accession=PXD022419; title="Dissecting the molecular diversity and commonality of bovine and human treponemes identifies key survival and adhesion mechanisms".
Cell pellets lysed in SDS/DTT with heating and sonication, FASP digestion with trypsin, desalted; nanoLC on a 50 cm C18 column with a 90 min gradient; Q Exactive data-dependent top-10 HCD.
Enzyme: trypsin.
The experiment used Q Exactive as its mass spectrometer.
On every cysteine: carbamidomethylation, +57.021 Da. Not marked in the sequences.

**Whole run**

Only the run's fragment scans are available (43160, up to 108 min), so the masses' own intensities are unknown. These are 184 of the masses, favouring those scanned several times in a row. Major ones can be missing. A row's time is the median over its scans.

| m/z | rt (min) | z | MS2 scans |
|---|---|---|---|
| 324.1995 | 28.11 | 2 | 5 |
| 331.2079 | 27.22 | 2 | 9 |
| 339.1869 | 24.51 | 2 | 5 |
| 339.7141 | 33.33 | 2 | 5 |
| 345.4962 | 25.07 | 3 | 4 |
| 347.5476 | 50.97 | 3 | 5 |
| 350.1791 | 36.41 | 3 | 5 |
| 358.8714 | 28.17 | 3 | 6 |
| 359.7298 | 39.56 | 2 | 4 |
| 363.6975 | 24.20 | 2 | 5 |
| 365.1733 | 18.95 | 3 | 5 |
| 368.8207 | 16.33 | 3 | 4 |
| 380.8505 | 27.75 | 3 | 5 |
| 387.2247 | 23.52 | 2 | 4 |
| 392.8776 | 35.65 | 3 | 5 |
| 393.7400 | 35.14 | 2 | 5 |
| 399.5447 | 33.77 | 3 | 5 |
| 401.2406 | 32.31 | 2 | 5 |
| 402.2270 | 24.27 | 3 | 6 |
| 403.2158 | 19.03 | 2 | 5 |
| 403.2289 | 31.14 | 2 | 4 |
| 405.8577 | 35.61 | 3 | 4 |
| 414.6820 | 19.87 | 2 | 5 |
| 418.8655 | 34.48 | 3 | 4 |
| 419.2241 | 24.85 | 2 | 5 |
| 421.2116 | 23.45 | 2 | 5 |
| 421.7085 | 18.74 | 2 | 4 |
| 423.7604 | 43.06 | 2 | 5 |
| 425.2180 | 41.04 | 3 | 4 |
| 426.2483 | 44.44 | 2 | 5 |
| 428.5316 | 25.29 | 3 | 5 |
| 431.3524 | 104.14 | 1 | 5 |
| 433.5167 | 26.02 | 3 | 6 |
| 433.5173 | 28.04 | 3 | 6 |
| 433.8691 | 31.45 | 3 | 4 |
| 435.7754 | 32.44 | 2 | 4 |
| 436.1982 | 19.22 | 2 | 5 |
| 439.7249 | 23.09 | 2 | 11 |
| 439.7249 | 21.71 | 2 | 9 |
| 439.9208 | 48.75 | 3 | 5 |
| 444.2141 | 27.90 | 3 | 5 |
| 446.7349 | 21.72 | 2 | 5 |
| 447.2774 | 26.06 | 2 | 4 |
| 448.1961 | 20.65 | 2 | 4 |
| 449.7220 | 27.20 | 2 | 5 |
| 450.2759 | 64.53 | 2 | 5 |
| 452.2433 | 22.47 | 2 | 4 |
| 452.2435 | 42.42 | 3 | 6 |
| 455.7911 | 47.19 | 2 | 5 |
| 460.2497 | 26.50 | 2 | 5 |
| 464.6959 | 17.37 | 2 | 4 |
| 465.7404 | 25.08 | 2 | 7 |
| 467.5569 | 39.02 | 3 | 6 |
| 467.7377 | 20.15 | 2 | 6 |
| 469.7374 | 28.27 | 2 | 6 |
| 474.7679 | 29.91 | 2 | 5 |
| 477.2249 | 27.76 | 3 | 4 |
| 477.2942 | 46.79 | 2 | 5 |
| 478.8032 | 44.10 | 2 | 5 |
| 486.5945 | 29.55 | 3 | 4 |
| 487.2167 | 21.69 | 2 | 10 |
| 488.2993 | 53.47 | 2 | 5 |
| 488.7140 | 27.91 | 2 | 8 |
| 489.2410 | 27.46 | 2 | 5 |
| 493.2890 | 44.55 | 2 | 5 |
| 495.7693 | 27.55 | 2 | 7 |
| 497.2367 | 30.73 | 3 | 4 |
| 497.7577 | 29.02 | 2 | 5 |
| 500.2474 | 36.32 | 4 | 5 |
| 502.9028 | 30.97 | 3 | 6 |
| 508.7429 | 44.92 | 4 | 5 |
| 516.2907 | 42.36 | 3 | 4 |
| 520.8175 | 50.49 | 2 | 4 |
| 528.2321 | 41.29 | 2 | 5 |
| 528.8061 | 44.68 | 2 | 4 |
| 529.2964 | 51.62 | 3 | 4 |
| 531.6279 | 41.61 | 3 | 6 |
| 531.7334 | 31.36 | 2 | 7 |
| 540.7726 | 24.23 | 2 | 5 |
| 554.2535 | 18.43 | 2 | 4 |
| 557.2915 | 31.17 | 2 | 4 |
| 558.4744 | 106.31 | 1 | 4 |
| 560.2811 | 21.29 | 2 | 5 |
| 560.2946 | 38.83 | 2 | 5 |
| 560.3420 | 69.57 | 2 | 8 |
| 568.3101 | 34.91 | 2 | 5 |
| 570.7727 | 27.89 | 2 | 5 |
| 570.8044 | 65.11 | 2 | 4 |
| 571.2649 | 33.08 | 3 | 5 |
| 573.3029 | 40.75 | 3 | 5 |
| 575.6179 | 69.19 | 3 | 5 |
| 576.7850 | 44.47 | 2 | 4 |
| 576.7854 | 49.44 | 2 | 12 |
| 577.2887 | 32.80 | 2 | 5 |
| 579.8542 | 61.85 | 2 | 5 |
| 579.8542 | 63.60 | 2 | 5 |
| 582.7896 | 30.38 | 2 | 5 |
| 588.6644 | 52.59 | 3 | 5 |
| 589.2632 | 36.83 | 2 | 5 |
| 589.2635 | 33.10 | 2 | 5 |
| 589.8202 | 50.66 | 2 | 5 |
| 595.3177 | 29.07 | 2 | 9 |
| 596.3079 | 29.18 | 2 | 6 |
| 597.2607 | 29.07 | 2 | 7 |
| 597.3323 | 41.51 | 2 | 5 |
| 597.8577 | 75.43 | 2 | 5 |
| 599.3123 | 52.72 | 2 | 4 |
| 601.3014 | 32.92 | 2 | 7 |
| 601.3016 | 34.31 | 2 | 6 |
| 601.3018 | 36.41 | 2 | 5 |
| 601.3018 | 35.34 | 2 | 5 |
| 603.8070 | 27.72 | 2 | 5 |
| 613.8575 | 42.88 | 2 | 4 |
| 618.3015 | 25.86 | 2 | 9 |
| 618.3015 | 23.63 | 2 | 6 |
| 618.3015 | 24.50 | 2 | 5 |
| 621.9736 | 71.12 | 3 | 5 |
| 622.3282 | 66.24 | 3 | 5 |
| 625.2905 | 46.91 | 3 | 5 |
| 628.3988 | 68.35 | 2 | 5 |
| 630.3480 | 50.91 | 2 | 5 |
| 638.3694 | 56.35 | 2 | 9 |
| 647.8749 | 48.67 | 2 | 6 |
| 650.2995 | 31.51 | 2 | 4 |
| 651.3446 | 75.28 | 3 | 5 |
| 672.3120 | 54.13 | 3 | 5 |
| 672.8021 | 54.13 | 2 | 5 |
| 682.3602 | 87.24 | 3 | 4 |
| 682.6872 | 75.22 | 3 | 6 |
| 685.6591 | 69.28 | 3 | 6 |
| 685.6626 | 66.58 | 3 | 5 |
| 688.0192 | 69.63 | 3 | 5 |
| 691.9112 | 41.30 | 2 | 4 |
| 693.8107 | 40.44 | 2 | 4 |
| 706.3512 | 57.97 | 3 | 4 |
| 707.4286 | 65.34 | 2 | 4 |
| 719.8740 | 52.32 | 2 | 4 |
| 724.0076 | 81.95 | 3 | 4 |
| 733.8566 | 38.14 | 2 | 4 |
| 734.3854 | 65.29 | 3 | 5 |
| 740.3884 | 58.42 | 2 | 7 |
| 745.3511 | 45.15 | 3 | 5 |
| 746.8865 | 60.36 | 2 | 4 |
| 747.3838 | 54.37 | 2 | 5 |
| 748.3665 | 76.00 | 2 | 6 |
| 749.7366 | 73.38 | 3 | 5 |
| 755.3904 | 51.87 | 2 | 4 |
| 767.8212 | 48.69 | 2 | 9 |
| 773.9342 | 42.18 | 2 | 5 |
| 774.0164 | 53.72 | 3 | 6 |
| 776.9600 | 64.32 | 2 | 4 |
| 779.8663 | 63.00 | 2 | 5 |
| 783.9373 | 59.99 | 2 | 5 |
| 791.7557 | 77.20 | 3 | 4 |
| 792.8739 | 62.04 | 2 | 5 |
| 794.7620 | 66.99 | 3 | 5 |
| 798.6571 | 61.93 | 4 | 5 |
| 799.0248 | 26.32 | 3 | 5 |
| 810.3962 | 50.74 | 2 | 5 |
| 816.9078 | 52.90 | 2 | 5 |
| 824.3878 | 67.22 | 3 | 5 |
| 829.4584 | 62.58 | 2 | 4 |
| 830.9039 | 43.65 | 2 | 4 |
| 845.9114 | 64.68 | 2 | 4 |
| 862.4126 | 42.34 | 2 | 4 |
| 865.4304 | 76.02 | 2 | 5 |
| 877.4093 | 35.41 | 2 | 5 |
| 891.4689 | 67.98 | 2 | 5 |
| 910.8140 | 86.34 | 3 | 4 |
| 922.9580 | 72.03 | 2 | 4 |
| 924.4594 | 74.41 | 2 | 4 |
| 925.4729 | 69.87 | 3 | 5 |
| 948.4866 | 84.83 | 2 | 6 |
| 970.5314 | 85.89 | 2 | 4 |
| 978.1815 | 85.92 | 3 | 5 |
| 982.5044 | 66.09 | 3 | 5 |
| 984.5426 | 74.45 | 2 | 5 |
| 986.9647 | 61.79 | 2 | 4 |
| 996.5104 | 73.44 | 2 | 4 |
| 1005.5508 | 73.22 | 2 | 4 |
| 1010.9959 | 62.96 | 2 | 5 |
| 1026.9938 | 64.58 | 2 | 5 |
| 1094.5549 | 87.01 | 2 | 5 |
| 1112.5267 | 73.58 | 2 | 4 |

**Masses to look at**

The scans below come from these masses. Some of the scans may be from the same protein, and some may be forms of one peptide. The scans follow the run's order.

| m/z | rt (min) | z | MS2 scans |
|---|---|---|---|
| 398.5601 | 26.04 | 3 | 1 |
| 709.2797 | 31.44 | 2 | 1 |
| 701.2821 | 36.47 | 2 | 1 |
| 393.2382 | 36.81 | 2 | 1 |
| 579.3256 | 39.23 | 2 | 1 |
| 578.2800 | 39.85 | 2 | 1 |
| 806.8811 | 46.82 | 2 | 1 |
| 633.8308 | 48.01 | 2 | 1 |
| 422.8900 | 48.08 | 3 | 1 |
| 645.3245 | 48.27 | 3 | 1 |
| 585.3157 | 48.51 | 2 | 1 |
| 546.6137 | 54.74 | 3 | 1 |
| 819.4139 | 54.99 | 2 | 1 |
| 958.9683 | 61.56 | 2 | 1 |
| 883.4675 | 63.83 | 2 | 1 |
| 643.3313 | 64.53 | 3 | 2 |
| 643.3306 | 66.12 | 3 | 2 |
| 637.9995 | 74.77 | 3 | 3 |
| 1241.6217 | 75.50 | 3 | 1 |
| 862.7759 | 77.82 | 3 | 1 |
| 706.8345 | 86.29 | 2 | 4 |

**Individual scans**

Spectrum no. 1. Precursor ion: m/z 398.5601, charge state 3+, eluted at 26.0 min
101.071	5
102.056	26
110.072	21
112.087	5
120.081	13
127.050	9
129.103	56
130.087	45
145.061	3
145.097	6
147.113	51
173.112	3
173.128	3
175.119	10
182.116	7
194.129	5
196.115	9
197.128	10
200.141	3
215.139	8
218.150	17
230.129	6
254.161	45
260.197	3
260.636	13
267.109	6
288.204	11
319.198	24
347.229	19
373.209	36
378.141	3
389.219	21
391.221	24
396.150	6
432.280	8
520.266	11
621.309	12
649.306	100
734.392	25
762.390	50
Fragment annotation: {"147.113": "y1", "218.150": "y2", "319.198": "y3", "432.280": "y4", "254.161": "b2", "391.221": "b3", "196.115": "b3++", "520.266": "b4", "260.636": "b4++", "649.306": "b5", "762.390": "b6", "129.103": "y1-H2O", "130.087": "y1-NH3", "200.141": "y2-H2O", "373.209": "b3-H2O", "621.309": "a5", "734.392": "a6", "197.128": "internal IT-H2O", "215.139": "internal IT", "267.109": "internal HE", "378.141": "internal HEE-H2O", "396.150": "internal HEE", "102.056": "E immonium", "110.072": "H immonium", "112.087": "R-NH3 immonium"}
First choice: RPHEEIITAK
Confidence in the match: 0.99
Source protein: Late competence development protein ComFB (TPE_2529, S6A514, Treponema pedis)

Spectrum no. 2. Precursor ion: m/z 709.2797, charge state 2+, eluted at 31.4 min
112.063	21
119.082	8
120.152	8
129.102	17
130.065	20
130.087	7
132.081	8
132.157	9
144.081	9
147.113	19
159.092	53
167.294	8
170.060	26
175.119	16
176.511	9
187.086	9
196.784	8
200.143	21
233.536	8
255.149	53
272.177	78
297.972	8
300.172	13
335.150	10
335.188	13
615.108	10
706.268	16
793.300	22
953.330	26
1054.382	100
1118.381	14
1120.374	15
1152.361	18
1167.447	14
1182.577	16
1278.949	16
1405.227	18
Fragment annotation: {"175.119": "y1", "335.150": "y2", "1118.381": "y8", "300.172": "b2", "1054.382": "y8-CH4SO", "272.177": "a2", "159.092": "W immonium"}
First choice: WLTCSCM[Oxidation]QCR
Confidence in the match: 0.90
Source protein: Late competence development protein ComFB (TPE_2529, S6A514, Treponema pedis)

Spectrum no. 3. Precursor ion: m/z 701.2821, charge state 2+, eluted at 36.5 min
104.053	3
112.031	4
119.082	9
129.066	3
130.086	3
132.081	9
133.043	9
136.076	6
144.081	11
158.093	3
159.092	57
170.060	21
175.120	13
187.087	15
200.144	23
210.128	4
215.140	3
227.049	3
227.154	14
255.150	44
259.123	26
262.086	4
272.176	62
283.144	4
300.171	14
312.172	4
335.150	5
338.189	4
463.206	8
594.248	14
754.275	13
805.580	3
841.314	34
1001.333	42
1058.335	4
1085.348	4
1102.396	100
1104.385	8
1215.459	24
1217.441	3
Against scan 2, this peptide measures about 16.00 Da lighter. Shared peaks include that scan's b2, y1 and y2. Moved by the same mass: that scan's y8 to 1102.396.
Fragment annotation: {"175.120": "y1", "335.150": "y2", "463.206": "y3", "594.248": "y4", "754.275": "y5", "841.314": "y6", "1001.333": "y7", "1102.396": "y8", "1215.459": "y9", "300.171": "b2", "158.093": "y1-NH3", "1085.348": "y8-NH3", "272.176": "a2", "215.140": "internal LT", "262.086": "internal TC", "104.053": "M immonium", "133.043": "C(cam) immonium", "159.092": "W immonium"}
First choice: WLTCSCMQCR
Confidence in the match: 0.99
Source protein: Late competence development protein ComFB (TPE_2529, S6A514, Treponema pedis)

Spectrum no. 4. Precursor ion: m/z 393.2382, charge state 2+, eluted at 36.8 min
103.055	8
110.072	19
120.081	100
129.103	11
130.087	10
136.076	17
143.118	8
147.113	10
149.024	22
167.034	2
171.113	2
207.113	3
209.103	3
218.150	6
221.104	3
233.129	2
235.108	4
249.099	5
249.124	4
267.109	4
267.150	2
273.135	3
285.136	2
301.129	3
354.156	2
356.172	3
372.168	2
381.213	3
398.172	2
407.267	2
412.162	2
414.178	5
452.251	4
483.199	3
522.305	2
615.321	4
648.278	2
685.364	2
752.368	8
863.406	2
Fragment annotation: {"147.113": "y1", "407.267": "y3", "171.113": "b2", "129.103": "y1-H2O", "130.087": "y1-NH3", "143.118": "a2", "209.103": "internal AH", "285.136": "internal HF", "356.172": "internal AHF", "110.072": "H immonium", "120.081": "F immonium"}
First choice: GLAHFLK
Confidence in the match: 0.60
Source protein: Late competence development protein ComFB (TPE_2529, S6A514, Treponema pedis), if the peptide is right

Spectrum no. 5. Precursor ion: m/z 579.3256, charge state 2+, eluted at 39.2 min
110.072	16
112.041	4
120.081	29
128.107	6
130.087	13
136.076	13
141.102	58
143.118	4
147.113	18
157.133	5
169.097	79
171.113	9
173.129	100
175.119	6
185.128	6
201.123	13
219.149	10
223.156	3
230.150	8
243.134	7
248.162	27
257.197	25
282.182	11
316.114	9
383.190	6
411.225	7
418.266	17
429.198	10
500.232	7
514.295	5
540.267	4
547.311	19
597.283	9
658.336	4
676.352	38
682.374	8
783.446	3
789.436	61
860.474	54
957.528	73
Fragment annotation: {"147.113": "y1", "248.162": "y2", "418.266": "y4", "547.311": "y5", "676.352": "y6", "789.436": "y7", "860.474": "y8", "957.528": "y9", "201.123": "b2", "130.087": "y1-NH3", "230.150": "y2-H2O", "658.336": "y6-H2O", "173.129": "a2", "141.102": "internal PA-CO", "143.118": "internal GI-CO", "157.133": "internal AI-CO", "169.097": "internal PA", "171.113": "internal GI", "185.128": "internal AI", "243.134": "internal IE", "282.182": "internal IPA", "316.114": "internal EEG", "411.225": "internal PAIE", "429.198": "internal IEEG", "540.267": "internal PAIEE"}
First choice: SIPAIEEGITK
Confidence in the match: 0.99
Source protein: Late competence development protein ComFB (TPE_2529, S6A514, Treponema pedis)

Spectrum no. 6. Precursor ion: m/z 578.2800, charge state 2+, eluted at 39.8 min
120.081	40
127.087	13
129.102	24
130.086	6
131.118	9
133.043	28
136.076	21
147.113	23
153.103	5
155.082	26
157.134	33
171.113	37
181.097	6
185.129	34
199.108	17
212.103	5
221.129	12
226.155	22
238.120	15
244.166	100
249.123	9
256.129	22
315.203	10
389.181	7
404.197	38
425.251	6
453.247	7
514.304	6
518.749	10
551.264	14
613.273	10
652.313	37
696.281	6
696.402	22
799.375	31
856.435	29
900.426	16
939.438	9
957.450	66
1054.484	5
Fragment annotation: {"147.113": "y1", "244.166": "y2", "404.197": "y3", "551.264": "y4", "652.313": "y5", "799.375": "y6", "900.426": "y7", "957.450": "y8", "199.108": "b2", "256.129": "b3", "129.102": "y1-H2O", "130.086": "y1-NH3", "226.155": "y2-H2O", "939.438": "y8-H2O", "518.749": "y9-H2O++", "181.097": "b2-H2O", "238.120": "b3-H2O", "171.113": "a2", "127.087": "internal PG-CO", "155.082": "internal PG", "221.129": "internal TF-CO", "249.123": "internal TF", "120.081": "F immonium", "133.043": "C(cam) immonium"}
First choice: TPGTFTFCPK
Confidence in the match: 0.99
Source protein: Late competence development protein ComFB (TPE_2529, S6A514, Treponema pedis)

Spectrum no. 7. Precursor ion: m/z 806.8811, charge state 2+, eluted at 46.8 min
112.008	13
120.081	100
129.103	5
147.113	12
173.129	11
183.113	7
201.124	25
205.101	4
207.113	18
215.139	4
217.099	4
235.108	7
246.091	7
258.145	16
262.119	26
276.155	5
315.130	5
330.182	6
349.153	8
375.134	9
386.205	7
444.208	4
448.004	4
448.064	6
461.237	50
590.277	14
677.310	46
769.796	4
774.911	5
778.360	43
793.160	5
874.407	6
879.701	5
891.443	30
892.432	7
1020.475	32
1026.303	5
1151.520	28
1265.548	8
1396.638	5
Fragment annotation: {"147.113": "y1", "276.155": "y2", "461.237": "y4", "590.277": "y5", "677.310": "y6", "778.360": "y7", "891.443": "y8", "1020.475": "y9", "1151.520": "y10", "1265.548": "y11", "201.124": "b2", "129.103": "y1-H2O", "258.145": "y2-H2O", "386.205": "y3-H2O", "444.208": "y4-NH3", "874.407": "y8-NH3", "183.113": "b2-H2O", "330.182": "b3-H2O", "173.129": "a2", "207.113": "internal SF-CO", "215.139": "internal LT", "217.099": "internal SF-H2O", "235.108": "internal SF", "246.091": "internal NM", "262.119": "internal FN", "315.130": "internal EGQ", "349.153": "internal SFN", "375.134": "internal NME", "120.081": "F immonium"}
First choice: ISFNMELTSEGQEK
Confidence in the match: 0.99
Source protein: Late competence development protein ComFB (TPE_2529, S6A514, Treponema pedis)

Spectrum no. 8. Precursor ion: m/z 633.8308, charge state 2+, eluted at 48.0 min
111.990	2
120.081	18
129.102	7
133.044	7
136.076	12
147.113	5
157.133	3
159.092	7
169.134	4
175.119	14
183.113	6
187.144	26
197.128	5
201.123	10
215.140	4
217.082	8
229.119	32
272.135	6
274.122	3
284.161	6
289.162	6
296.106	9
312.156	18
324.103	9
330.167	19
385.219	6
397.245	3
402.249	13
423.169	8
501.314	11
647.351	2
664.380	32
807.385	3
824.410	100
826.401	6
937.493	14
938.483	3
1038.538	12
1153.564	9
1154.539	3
Fragment annotation: {"175.119": "y1", "289.162": "y2", "402.249": "y3", "501.314": "y4", "664.380": "y5", "824.410": "y6", "937.493": "y7", "1038.538": "y8", "1153.564": "y9", "229.119": "b2", "330.167": "b3", "272.135": "y2-NH3", "385.219": "y3-NH3", "647.351": "y5-NH3", "807.385": "y6-NH3", "312.156": "b3-H2O", "201.123": "a2", "187.144": "internal TI-CO", "197.128": "internal TI-H2O", "215.140": "internal TI", "217.082": "internal DT", "274.122": "internal IC", "296.106": "internal CY-CO", "324.103": "internal CY", "423.169": "internal CYV", "133.044": "C(cam) immonium", "136.076": "Y immonium"}
First choice: LDTICYVLNR
Confidence in the match: 0.99
Source protein: Late competence development protein ComFB (TPE_2529, S6A514, Treponema pedis)

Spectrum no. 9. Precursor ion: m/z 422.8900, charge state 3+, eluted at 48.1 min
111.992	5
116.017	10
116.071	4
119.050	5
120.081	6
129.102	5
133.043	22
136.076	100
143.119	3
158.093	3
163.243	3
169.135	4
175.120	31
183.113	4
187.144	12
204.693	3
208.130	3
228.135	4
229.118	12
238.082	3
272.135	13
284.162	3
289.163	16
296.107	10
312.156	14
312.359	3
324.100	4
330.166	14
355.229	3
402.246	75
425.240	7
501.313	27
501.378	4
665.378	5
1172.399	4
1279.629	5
Same neutral mass as scan 8, at another charge and at about the same time. Shared peaks include that scan's b2, b3, y1, y2, y3 and y4.
Fragment annotation: {"175.120": "y1", "289.163": "y2", "402.246": "y3", "501.313": "y4", "229.118": "b2", "330.166": "b3", "158.093": "y1-NH3", "272.135": "y2-NH3", "312.156": "b3-H2O", "425.240": "b4-H2O", "228.135": "internal LN", "296.107": "internal CY-CO", "324.100": "internal CY", "133.043": "C(cam) immonium", "136.076": "Y immonium"}
First choice: LDTICYVLNR
Confidence in the match: 0.99
Source protein: Late competence development protein ComFB (TPE_2529, S6A514, Treponema pedis)

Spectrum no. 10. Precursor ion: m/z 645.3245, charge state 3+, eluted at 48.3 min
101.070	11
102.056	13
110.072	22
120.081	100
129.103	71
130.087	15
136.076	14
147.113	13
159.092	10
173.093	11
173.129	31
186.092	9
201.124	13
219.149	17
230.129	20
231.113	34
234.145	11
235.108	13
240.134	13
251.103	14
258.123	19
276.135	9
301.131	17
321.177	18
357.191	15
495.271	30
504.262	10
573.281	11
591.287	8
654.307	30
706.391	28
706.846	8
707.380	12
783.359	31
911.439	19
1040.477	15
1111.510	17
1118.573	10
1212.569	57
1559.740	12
Fragment annotation: {"147.113": "y1", "234.145": "y2", "321.177": "y3", "654.307": "y6", "783.359": "y7", "911.439": "y8", "1040.477": "y9", "1111.510": "y10", "1212.569": "y11", "706.846": "y13++", "1559.740": "y14", "276.135": "b2", "129.103": "y1-H2O", "130.087": "y1-NH3", "258.123": "b2-H2O", "357.191": "b3-H2O", "504.262": "b4-H2O", "591.287": "b5-H2O", "101.070": "a1", "173.093": "internal TA", "173.129": "internal SI-CO", "201.124": "internal SI", "235.108": "internal FS", "102.056": "E immonium", "120.081": "F immonium"}
First choice: QFVFSITAEKEGFESSK
Confidence in the match: 0.99
Source protein: Late competence development protein ComFB (TPE_2529, S6A514, Treponema pedis)

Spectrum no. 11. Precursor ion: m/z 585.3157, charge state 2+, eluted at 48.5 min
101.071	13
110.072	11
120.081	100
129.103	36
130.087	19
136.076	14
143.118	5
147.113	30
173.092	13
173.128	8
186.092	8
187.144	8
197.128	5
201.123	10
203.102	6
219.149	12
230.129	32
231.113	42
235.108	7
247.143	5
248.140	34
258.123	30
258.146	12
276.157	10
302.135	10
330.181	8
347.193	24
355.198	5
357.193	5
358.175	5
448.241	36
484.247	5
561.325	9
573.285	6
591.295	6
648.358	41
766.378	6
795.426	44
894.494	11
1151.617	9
Fragment annotation: {"147.113": "y1", "276.157": "y2", "347.193": "y3", "448.241": "y4", "561.325": "y5", "648.358": "y6", "795.426": "y7", "894.494": "y8", "129.103": "y1-H2O", "130.087": "y1-NH3", "258.146": "y2-H2O", "258.123": "b2-H2O", "357.193": "b3-H2O", "358.175": "b3-NH3", "591.295": "b5-H2O", "101.071": "a1", "248.140": "a2", "173.092": "internal TA", "173.128": "internal SI-CO", "201.123": "internal SI", "219.149": "internal FV-CO", "235.108": "internal FS", "247.143": "internal FV", "302.135": "internal TAE", "120.081": "F immonium"}
First choice: QFVFSITAEK
Confidence in the match: 0.99
Source protein: Late competence development protein ComFB (TPE_2529, S6A514, Treponema pedis)

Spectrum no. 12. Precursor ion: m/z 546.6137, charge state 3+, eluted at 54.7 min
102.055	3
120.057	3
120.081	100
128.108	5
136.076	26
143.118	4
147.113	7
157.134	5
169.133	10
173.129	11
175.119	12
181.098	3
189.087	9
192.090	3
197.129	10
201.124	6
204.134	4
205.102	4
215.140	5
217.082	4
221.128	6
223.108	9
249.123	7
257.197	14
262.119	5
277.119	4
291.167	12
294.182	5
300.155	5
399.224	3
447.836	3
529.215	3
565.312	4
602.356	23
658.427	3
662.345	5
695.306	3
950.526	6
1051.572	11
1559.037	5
Fragment annotation: {"147.113": "y1", "204.134": "y2", "291.167": "y3", "602.356": "y6", "217.082": "b2", "189.087": "a2", "169.133": "internal PV-CO", "173.129": "internal IS-CO", "197.129": "internal PV", "201.124": "internal IS", "215.140": "internal TI", "262.119": "internal FN", "399.224": "internal PTIS", "102.055": "E immonium", "120.081": "F immonium"}
First choice: SENTPVFNFPTISGK
Confidence in the match: 0.90
Source protein: Late competence development protein ComFB (TPE_2529, S6A514, Treponema pedis)

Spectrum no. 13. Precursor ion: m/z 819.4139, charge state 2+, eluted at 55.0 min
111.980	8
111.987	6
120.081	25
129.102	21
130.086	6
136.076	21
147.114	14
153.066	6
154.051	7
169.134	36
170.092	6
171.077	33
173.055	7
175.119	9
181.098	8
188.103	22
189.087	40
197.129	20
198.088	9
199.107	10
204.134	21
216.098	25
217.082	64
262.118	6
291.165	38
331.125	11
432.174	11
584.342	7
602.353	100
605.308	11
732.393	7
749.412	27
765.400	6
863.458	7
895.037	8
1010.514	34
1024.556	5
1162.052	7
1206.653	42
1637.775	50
The same neutral mass as scan 12, in a different charge state and at about the same time. Recurring here: scan 12's b2, y1, y2, y3 and y6.
Fragment annotation: {"147.114": "y1", "204.134": "y2", "291.165": "y3", "602.353": "y6", "749.412": "y7", "863.458": "y8", "1010.514": "y9", "1206.653": "y11", "217.082": "b2", "331.125": "b3", "432.174": "b4", "129.102": "y1-H2O", "130.086": "y1-NH3", "584.342": "y6-H2O", "732.393": "y7-NH3", "189.087": "a2", "169.134": "internal PV-CO", "181.098": "internal TP-H2O", "188.103": "internal NT-CO", "197.129": "internal PV", "198.088": "internal NT-H2O", "199.107": "internal TP", "216.098": "internal NT", "262.118": "internal FN", "605.308": "internal PVFNF", "120.081": "F immonium"}
First choice: SENTPVFNFPTISGK
Confidence in the match: 0.99
Source protein: Late competence development protein ComFB (TPE_2529, S6A514, Treponema pedis)

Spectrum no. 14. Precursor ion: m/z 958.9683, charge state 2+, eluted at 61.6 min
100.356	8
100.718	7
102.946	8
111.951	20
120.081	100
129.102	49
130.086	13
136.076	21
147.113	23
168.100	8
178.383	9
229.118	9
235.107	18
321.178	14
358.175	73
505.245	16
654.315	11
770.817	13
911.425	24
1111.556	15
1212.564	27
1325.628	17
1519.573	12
Compared with scan 10, the neutral mass is about 17.03 Da lighter. Recurring here: that scan's y1, y3, y6 and y11.
Fragment annotation: {"147.113": "y1", "321.178": "y3", "654.315": "y6", "1212.564": "y11", "358.175": "b3", "505.245": "b4", "129.102": "y1-H2O", "130.086": "y1-NH3", "235.107": "internal FS", "120.081": "F immonium"}
First choice: [Gln->pyro-Glu]-QFVFSITAEKEGFESSK
Confidence in the match: 0.90
Source protein: Late competence development protein ComFB (TPE_2529, S6A514, Treponema pedis)

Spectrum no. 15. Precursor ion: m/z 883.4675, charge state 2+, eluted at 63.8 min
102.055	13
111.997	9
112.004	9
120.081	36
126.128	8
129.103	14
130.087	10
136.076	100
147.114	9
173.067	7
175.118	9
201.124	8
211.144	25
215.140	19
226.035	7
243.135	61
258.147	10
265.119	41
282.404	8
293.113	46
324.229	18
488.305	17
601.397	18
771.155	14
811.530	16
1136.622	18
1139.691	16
Fragment annotation: {"147.114": "y1", "488.305": "y4", "601.397": "y5", "811.530": "y7", "243.135": "b2", "129.103": "y1-H2O", "130.087": "y1-NH3", "258.147": "y2-H2O", "215.140": "a2", "211.144": "internal PL", "265.119": "internal EY-CO", "293.113": "internal EY", "324.229": "internal PLI", "102.055": "E immonium", "120.081": "F immonium", "136.076": "Y immonium"}
First choice: IEYEGSFEPLILVEK
Confidence in the match: 0.90
Source protein: DUF1980 domain-containing protein (TPE_0891, S5ZLD2, Treponema pedis)

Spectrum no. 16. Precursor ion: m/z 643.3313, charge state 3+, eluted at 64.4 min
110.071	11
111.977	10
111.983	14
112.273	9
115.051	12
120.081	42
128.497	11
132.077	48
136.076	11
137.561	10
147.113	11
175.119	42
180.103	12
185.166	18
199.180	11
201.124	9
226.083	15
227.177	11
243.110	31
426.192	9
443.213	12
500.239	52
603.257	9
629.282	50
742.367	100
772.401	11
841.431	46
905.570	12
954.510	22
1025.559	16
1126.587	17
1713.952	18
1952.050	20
Fragment annotation: {"175.119": "y1", "443.213": "y3", "500.239": "y4", "629.282": "y5", "742.367": "y6", "841.431": "y7", "954.510": "y8", "1025.559": "y9", "1126.587": "y10", "243.110": "b2", "426.192": "y3-NH3", "226.083": "b2-NH3", "110.071": "H immonium"}
First choice: NQIM[Oxidation]ADITALVIEGMHR
Confidence in the match: 0.99
Source protein: Late competence development protein ComFB (TPE_2529, S6A514, Treponema pedis)

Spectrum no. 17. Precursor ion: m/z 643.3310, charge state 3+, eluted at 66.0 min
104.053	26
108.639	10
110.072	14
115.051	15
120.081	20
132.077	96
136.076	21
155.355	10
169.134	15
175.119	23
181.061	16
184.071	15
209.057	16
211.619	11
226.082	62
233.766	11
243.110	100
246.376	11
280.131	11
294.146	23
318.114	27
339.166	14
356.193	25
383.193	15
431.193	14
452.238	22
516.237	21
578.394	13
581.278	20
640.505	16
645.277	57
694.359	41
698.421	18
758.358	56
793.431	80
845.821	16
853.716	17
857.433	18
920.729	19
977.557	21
Fragment annotation: {"175.119": "y1", "516.237": "y4", "645.277": "y5", "758.358": "y6", "857.433": "y7", "243.110": "b2", "356.193": "b3", "452.238": "y4-CH4SO", "581.278": "y5-CH4SO", "793.431": "y7-CH4SO", "977.557": "y9-CH4SO", "226.082": "b2-NH3", "339.166": "b3-NH3", "318.114": "internal MAD", "431.193": "internal IMAD", "104.053": "M immonium", "110.072": "H immonium"}
First choice: NQIMADITALVIEGM[Oxidation]HR
Confidence in the match: 0.90
Source protein: Late competence development protein ComFB (TPE_2529, S6A514, Treponema pedis)

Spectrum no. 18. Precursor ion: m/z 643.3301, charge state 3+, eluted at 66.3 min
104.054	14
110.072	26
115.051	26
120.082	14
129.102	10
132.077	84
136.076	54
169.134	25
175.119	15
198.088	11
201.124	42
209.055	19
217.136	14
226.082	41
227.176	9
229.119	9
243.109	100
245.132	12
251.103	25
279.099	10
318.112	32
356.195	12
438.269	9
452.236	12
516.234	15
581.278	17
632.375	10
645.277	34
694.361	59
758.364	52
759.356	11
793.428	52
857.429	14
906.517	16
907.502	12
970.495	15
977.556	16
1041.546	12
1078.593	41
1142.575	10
Same precursor as scan 17 and at about the same time. Shared peaks include scan 17's b2, b3, y1, y4, y5, y6 and y7.
Fragment annotation: {"175.119": "y1", "516.234": "y4", "645.277": "y5", "758.364": "y6", "857.429": "y7", "1041.546": "y9", "243.109": "b2", "356.195": "b3", "452.236": "y4-CH4SO", "581.278": "y5-CH4SO", "694.361": "y6-CH4SO", "793.428": "y7-CH4SO", "906.517": "y8-CH4SO", "977.556": "y9-CH4SO", "1078.593": "y10-CH4SO", "226.082": "b2-NH3", "318.112": "internal MAD", "104.054": "M immonium", "110.072": "H immonium"}
First choice: NQIMADITALVIEGM[Oxidation]HR
Confidence in the match: 0.99
Source protein: Late competence development protein ComFB (TPE_2529, S6A514, Treponema pedis)

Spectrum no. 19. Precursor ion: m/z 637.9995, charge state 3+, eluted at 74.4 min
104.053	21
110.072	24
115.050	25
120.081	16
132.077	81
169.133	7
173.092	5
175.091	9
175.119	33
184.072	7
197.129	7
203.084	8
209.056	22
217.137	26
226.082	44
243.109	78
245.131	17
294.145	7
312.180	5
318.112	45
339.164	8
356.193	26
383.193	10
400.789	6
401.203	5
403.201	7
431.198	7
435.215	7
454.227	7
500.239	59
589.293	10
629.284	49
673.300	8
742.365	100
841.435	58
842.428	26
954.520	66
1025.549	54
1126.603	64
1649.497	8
Against scan 18, this peptide measures about 15.99 Da lighter. Recurring here: that scan's b2, b3 and y1. Moved by the same mass: that scan's y4 to 500.239, y5 to 629.284, y6 to 742.365, y7 to 841.435, y9 to 1025.549.
Fragment annotation: {"175.119": "y1", "312.180": "y2", "500.239": "y4", "629.284": "y5", "742.365": "y6", "841.435": "y7", "954.520": "y8", "1025.549": "y9", "1126.603": "y10", "243.109": "b2", "356.193": "b3", "673.300": "b6", "226.082": "b2-NH3", "339.164": "b3-NH3", "173.092": "internal TA", "175.091": "internal MA-CO", "203.084": "internal MA", "217.137": "internal IM-CO", "245.131": "internal IM", "318.112": "internal MAD", "401.203": "internal ADIT", "431.198": "internal IMAD", "104.053": "M immonium", "110.072": "H immonium"}
First choice: NQIMADITALVIEGMHR
Confidence in the match: 0.99
Source protein: Late competence development protein ComFB (TPE_2529, S6A514, Treponema pedis)

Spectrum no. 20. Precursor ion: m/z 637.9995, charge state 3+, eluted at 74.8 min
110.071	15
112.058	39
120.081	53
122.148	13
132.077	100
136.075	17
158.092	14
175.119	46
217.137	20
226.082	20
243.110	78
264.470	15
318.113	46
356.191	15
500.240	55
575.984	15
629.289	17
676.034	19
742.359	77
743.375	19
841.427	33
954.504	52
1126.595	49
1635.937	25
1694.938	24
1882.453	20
The same precursor as scan 19 and at about the same time. Shared peaks include that scan's b3, y1, y4, y5, y6, y7, y8 and y10.
Fragment annotation: {"175.119": "y1", "500.240": "y4", "629.289": "y5", "742.359": "y6", "841.427": "y7", "954.504": "y8", "1126.595": "y10", "243.110": "b2", "356.191": "b3", "158.092": "y1-NH3", "226.082": "b2-NH3", "318.113": "internal MAD", "110.071": "H immonium"}
First choice: NQIMADITALVIEGMHR
Confidence in the match: 0.99
Source protein: Late competence development protein ComFB (TPE_2529, S6A514, Treponema pedis)

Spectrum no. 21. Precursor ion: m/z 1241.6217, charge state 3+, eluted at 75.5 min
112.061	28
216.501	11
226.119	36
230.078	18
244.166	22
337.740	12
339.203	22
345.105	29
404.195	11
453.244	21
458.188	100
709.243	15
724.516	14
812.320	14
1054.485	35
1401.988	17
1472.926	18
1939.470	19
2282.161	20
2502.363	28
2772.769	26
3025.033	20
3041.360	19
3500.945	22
Fragment annotation: {"244.166": "y2", "404.195": "y3", "1054.485": "y9", "458.188": "b4", "339.203": "internal PQI", "345.105": "internal DND", "453.244": "internal PQIN"}
First choice: LDNDIVPQINILWDNPYTISDKTPGTFTFCPK
Confidence in the match: 0.60
Source protein: Late competence development protein ComFB (TPE_2529, S6A514, Treponema pedis), if the peptide is right

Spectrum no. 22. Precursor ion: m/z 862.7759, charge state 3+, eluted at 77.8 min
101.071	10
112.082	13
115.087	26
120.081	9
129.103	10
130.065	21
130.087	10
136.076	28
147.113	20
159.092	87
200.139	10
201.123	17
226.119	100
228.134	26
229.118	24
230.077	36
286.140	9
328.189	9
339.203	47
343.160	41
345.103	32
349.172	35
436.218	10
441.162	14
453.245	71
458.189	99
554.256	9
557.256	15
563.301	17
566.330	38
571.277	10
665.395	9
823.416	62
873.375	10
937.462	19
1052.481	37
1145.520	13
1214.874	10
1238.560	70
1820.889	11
Fragment annotation: {"147.113": "y1", "349.172": "y3", "563.301": "y5", "823.416": "y7", "937.462": "y8", "1052.481": "y9", "1238.560": "y10", "229.118": "b2", "343.160": "b3", "458.189": "b4", "571.277": "b5", "129.103": "y1-H2O", "130.087": "y1-NH3", "441.162": "b4-NH3", "201.123": "a2", "200.139": "internal IN-CO", "226.119": "internal PQ", "228.134": "internal IN", "230.077": "internal DN", "328.189": "internal DIV", "339.203": "internal PQI", "345.103": "internal DND", "453.245": "internal PQIN", "566.330": "internal PQINI", "101.071": "Q immonium", "136.076": "Y immonium", "159.092": "W immonium"}
First choice: LDNDIVPQINILWDNPYTISDK
Confidence in the match: 0.99
Source protein: Late competence development protein ComFB (TPE_2529, S6A514, Treponema pedis)

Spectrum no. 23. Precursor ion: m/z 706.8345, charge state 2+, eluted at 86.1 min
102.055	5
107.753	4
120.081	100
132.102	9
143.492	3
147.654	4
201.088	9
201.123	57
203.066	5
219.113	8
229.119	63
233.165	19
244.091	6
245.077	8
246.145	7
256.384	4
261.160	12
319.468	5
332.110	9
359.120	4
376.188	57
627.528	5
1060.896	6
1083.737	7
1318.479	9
Fragment annotation: {"132.102": "y1", "246.145": "y2", "229.119": "b2", "376.188": "b3", "201.123": "a2", "201.088": "internal AE", "203.066": "internal SD", "219.113": "internal FA", "233.165": "internal LF-CO", "244.091": "internal EN", "245.077": "internal DE", "261.160": "internal LF", "332.110": "internal ESD", "359.120": "internal DEN", "102.055": "E immonium", "120.081": "F immonium"}
First choice: DLFLFAESDENI
Confidence in the match: 0.90
Source protein: Late competence development protein ComFB (TPE_2529, S6A514, Treponema pedis)

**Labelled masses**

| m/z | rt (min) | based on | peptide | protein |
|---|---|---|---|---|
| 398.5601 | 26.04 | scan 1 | RPHEEIITAK | Late competence development protein ComFB (S6A514) |
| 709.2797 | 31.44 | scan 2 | WLTCSCM[Oxidation]QCR | Late competence development protein ComFB (S6A514) |
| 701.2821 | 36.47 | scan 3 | WLTCSCMQCR | Late competence development protein ComFB (S6A514) |
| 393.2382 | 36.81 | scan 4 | GLAHFLK (uncertain) | Late competence development protein ComFB (S6A514), if the peptide is right |
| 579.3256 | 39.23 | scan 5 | SIPAIEEGITK | Late competence development protein ComFB (S6A514) |
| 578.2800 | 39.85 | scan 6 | TPGTFTFCPK | Late competence development protein ComFB (S6A514) |
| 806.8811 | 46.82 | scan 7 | ISFNMELTSEGQEK | Late competence development protein ComFB (S6A514) |
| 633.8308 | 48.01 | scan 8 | LDTICYVLNR | Late competence development protein ComFB (S6A514) |
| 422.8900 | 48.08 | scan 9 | LDTICYVLNR | Late competence development protein ComFB (S6A514) |
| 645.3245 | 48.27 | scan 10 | QFVFSITAEKEGFESSK | Late competence development protein ComFB (S6A514) |
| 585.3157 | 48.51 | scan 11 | QFVFSITAEK | Late competence development protein ComFB (S6A514) |
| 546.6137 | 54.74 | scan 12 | SENTPVFNFPTISGK | Late competence development protein ComFB (S6A514) |
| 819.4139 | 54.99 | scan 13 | SENTPVFNFPTISGK | Late competence development protein ComFB (S6A514) |
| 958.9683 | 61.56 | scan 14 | [Gln->pyro-Glu]-QFVFSITAEKEGFESSK | Late competence development protein ComFB (S6A514) |
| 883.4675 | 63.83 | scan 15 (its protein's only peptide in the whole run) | IEYEGSFEPLILVEK | DUF1980 domain-containing protein (S5ZLD2) (rests on one peptide) |
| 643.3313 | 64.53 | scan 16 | NQIM[Oxidation]ADITALVIEGMHR | Late competence development protein ComFB (S6A514) |
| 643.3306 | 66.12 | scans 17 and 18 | NQIMADITALVIEGM[Oxidation]HR | Late competence development protein ComFB (S6A514) |
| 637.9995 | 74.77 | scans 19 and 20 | NQIMADITALVIEGMHR | Late competence development protein ComFB (S6A514) |
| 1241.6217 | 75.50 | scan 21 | LDNDIVPQINILWDNPYTISDKTPGTFTFCPK (uncertain) | Late competence development protein ComFB (S6A514), if the peptide is right |
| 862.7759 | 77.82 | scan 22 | LDNDIVPQINILWDNPYTISDK | Late competence development protein ComFB (S6A514) |
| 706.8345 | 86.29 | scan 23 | DLFLFAESDENI | Late competence development protein ComFB (S6A514) |

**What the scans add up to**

- Scans 1, 2, 3, 5, 6, 7, 8, 9, 10, 11, 12, 13, 14, 16, 17, 18, 19, 20, 22 and 23: 12 peptides of Late competence development protein ComFB (TPE_2529, S6A514, Treponema pedis). These scans cover residues 23-42, 66-82, 88-112, 131-204 and 217-228 of its 228 residues. Scans 4 and 21 may belong here too.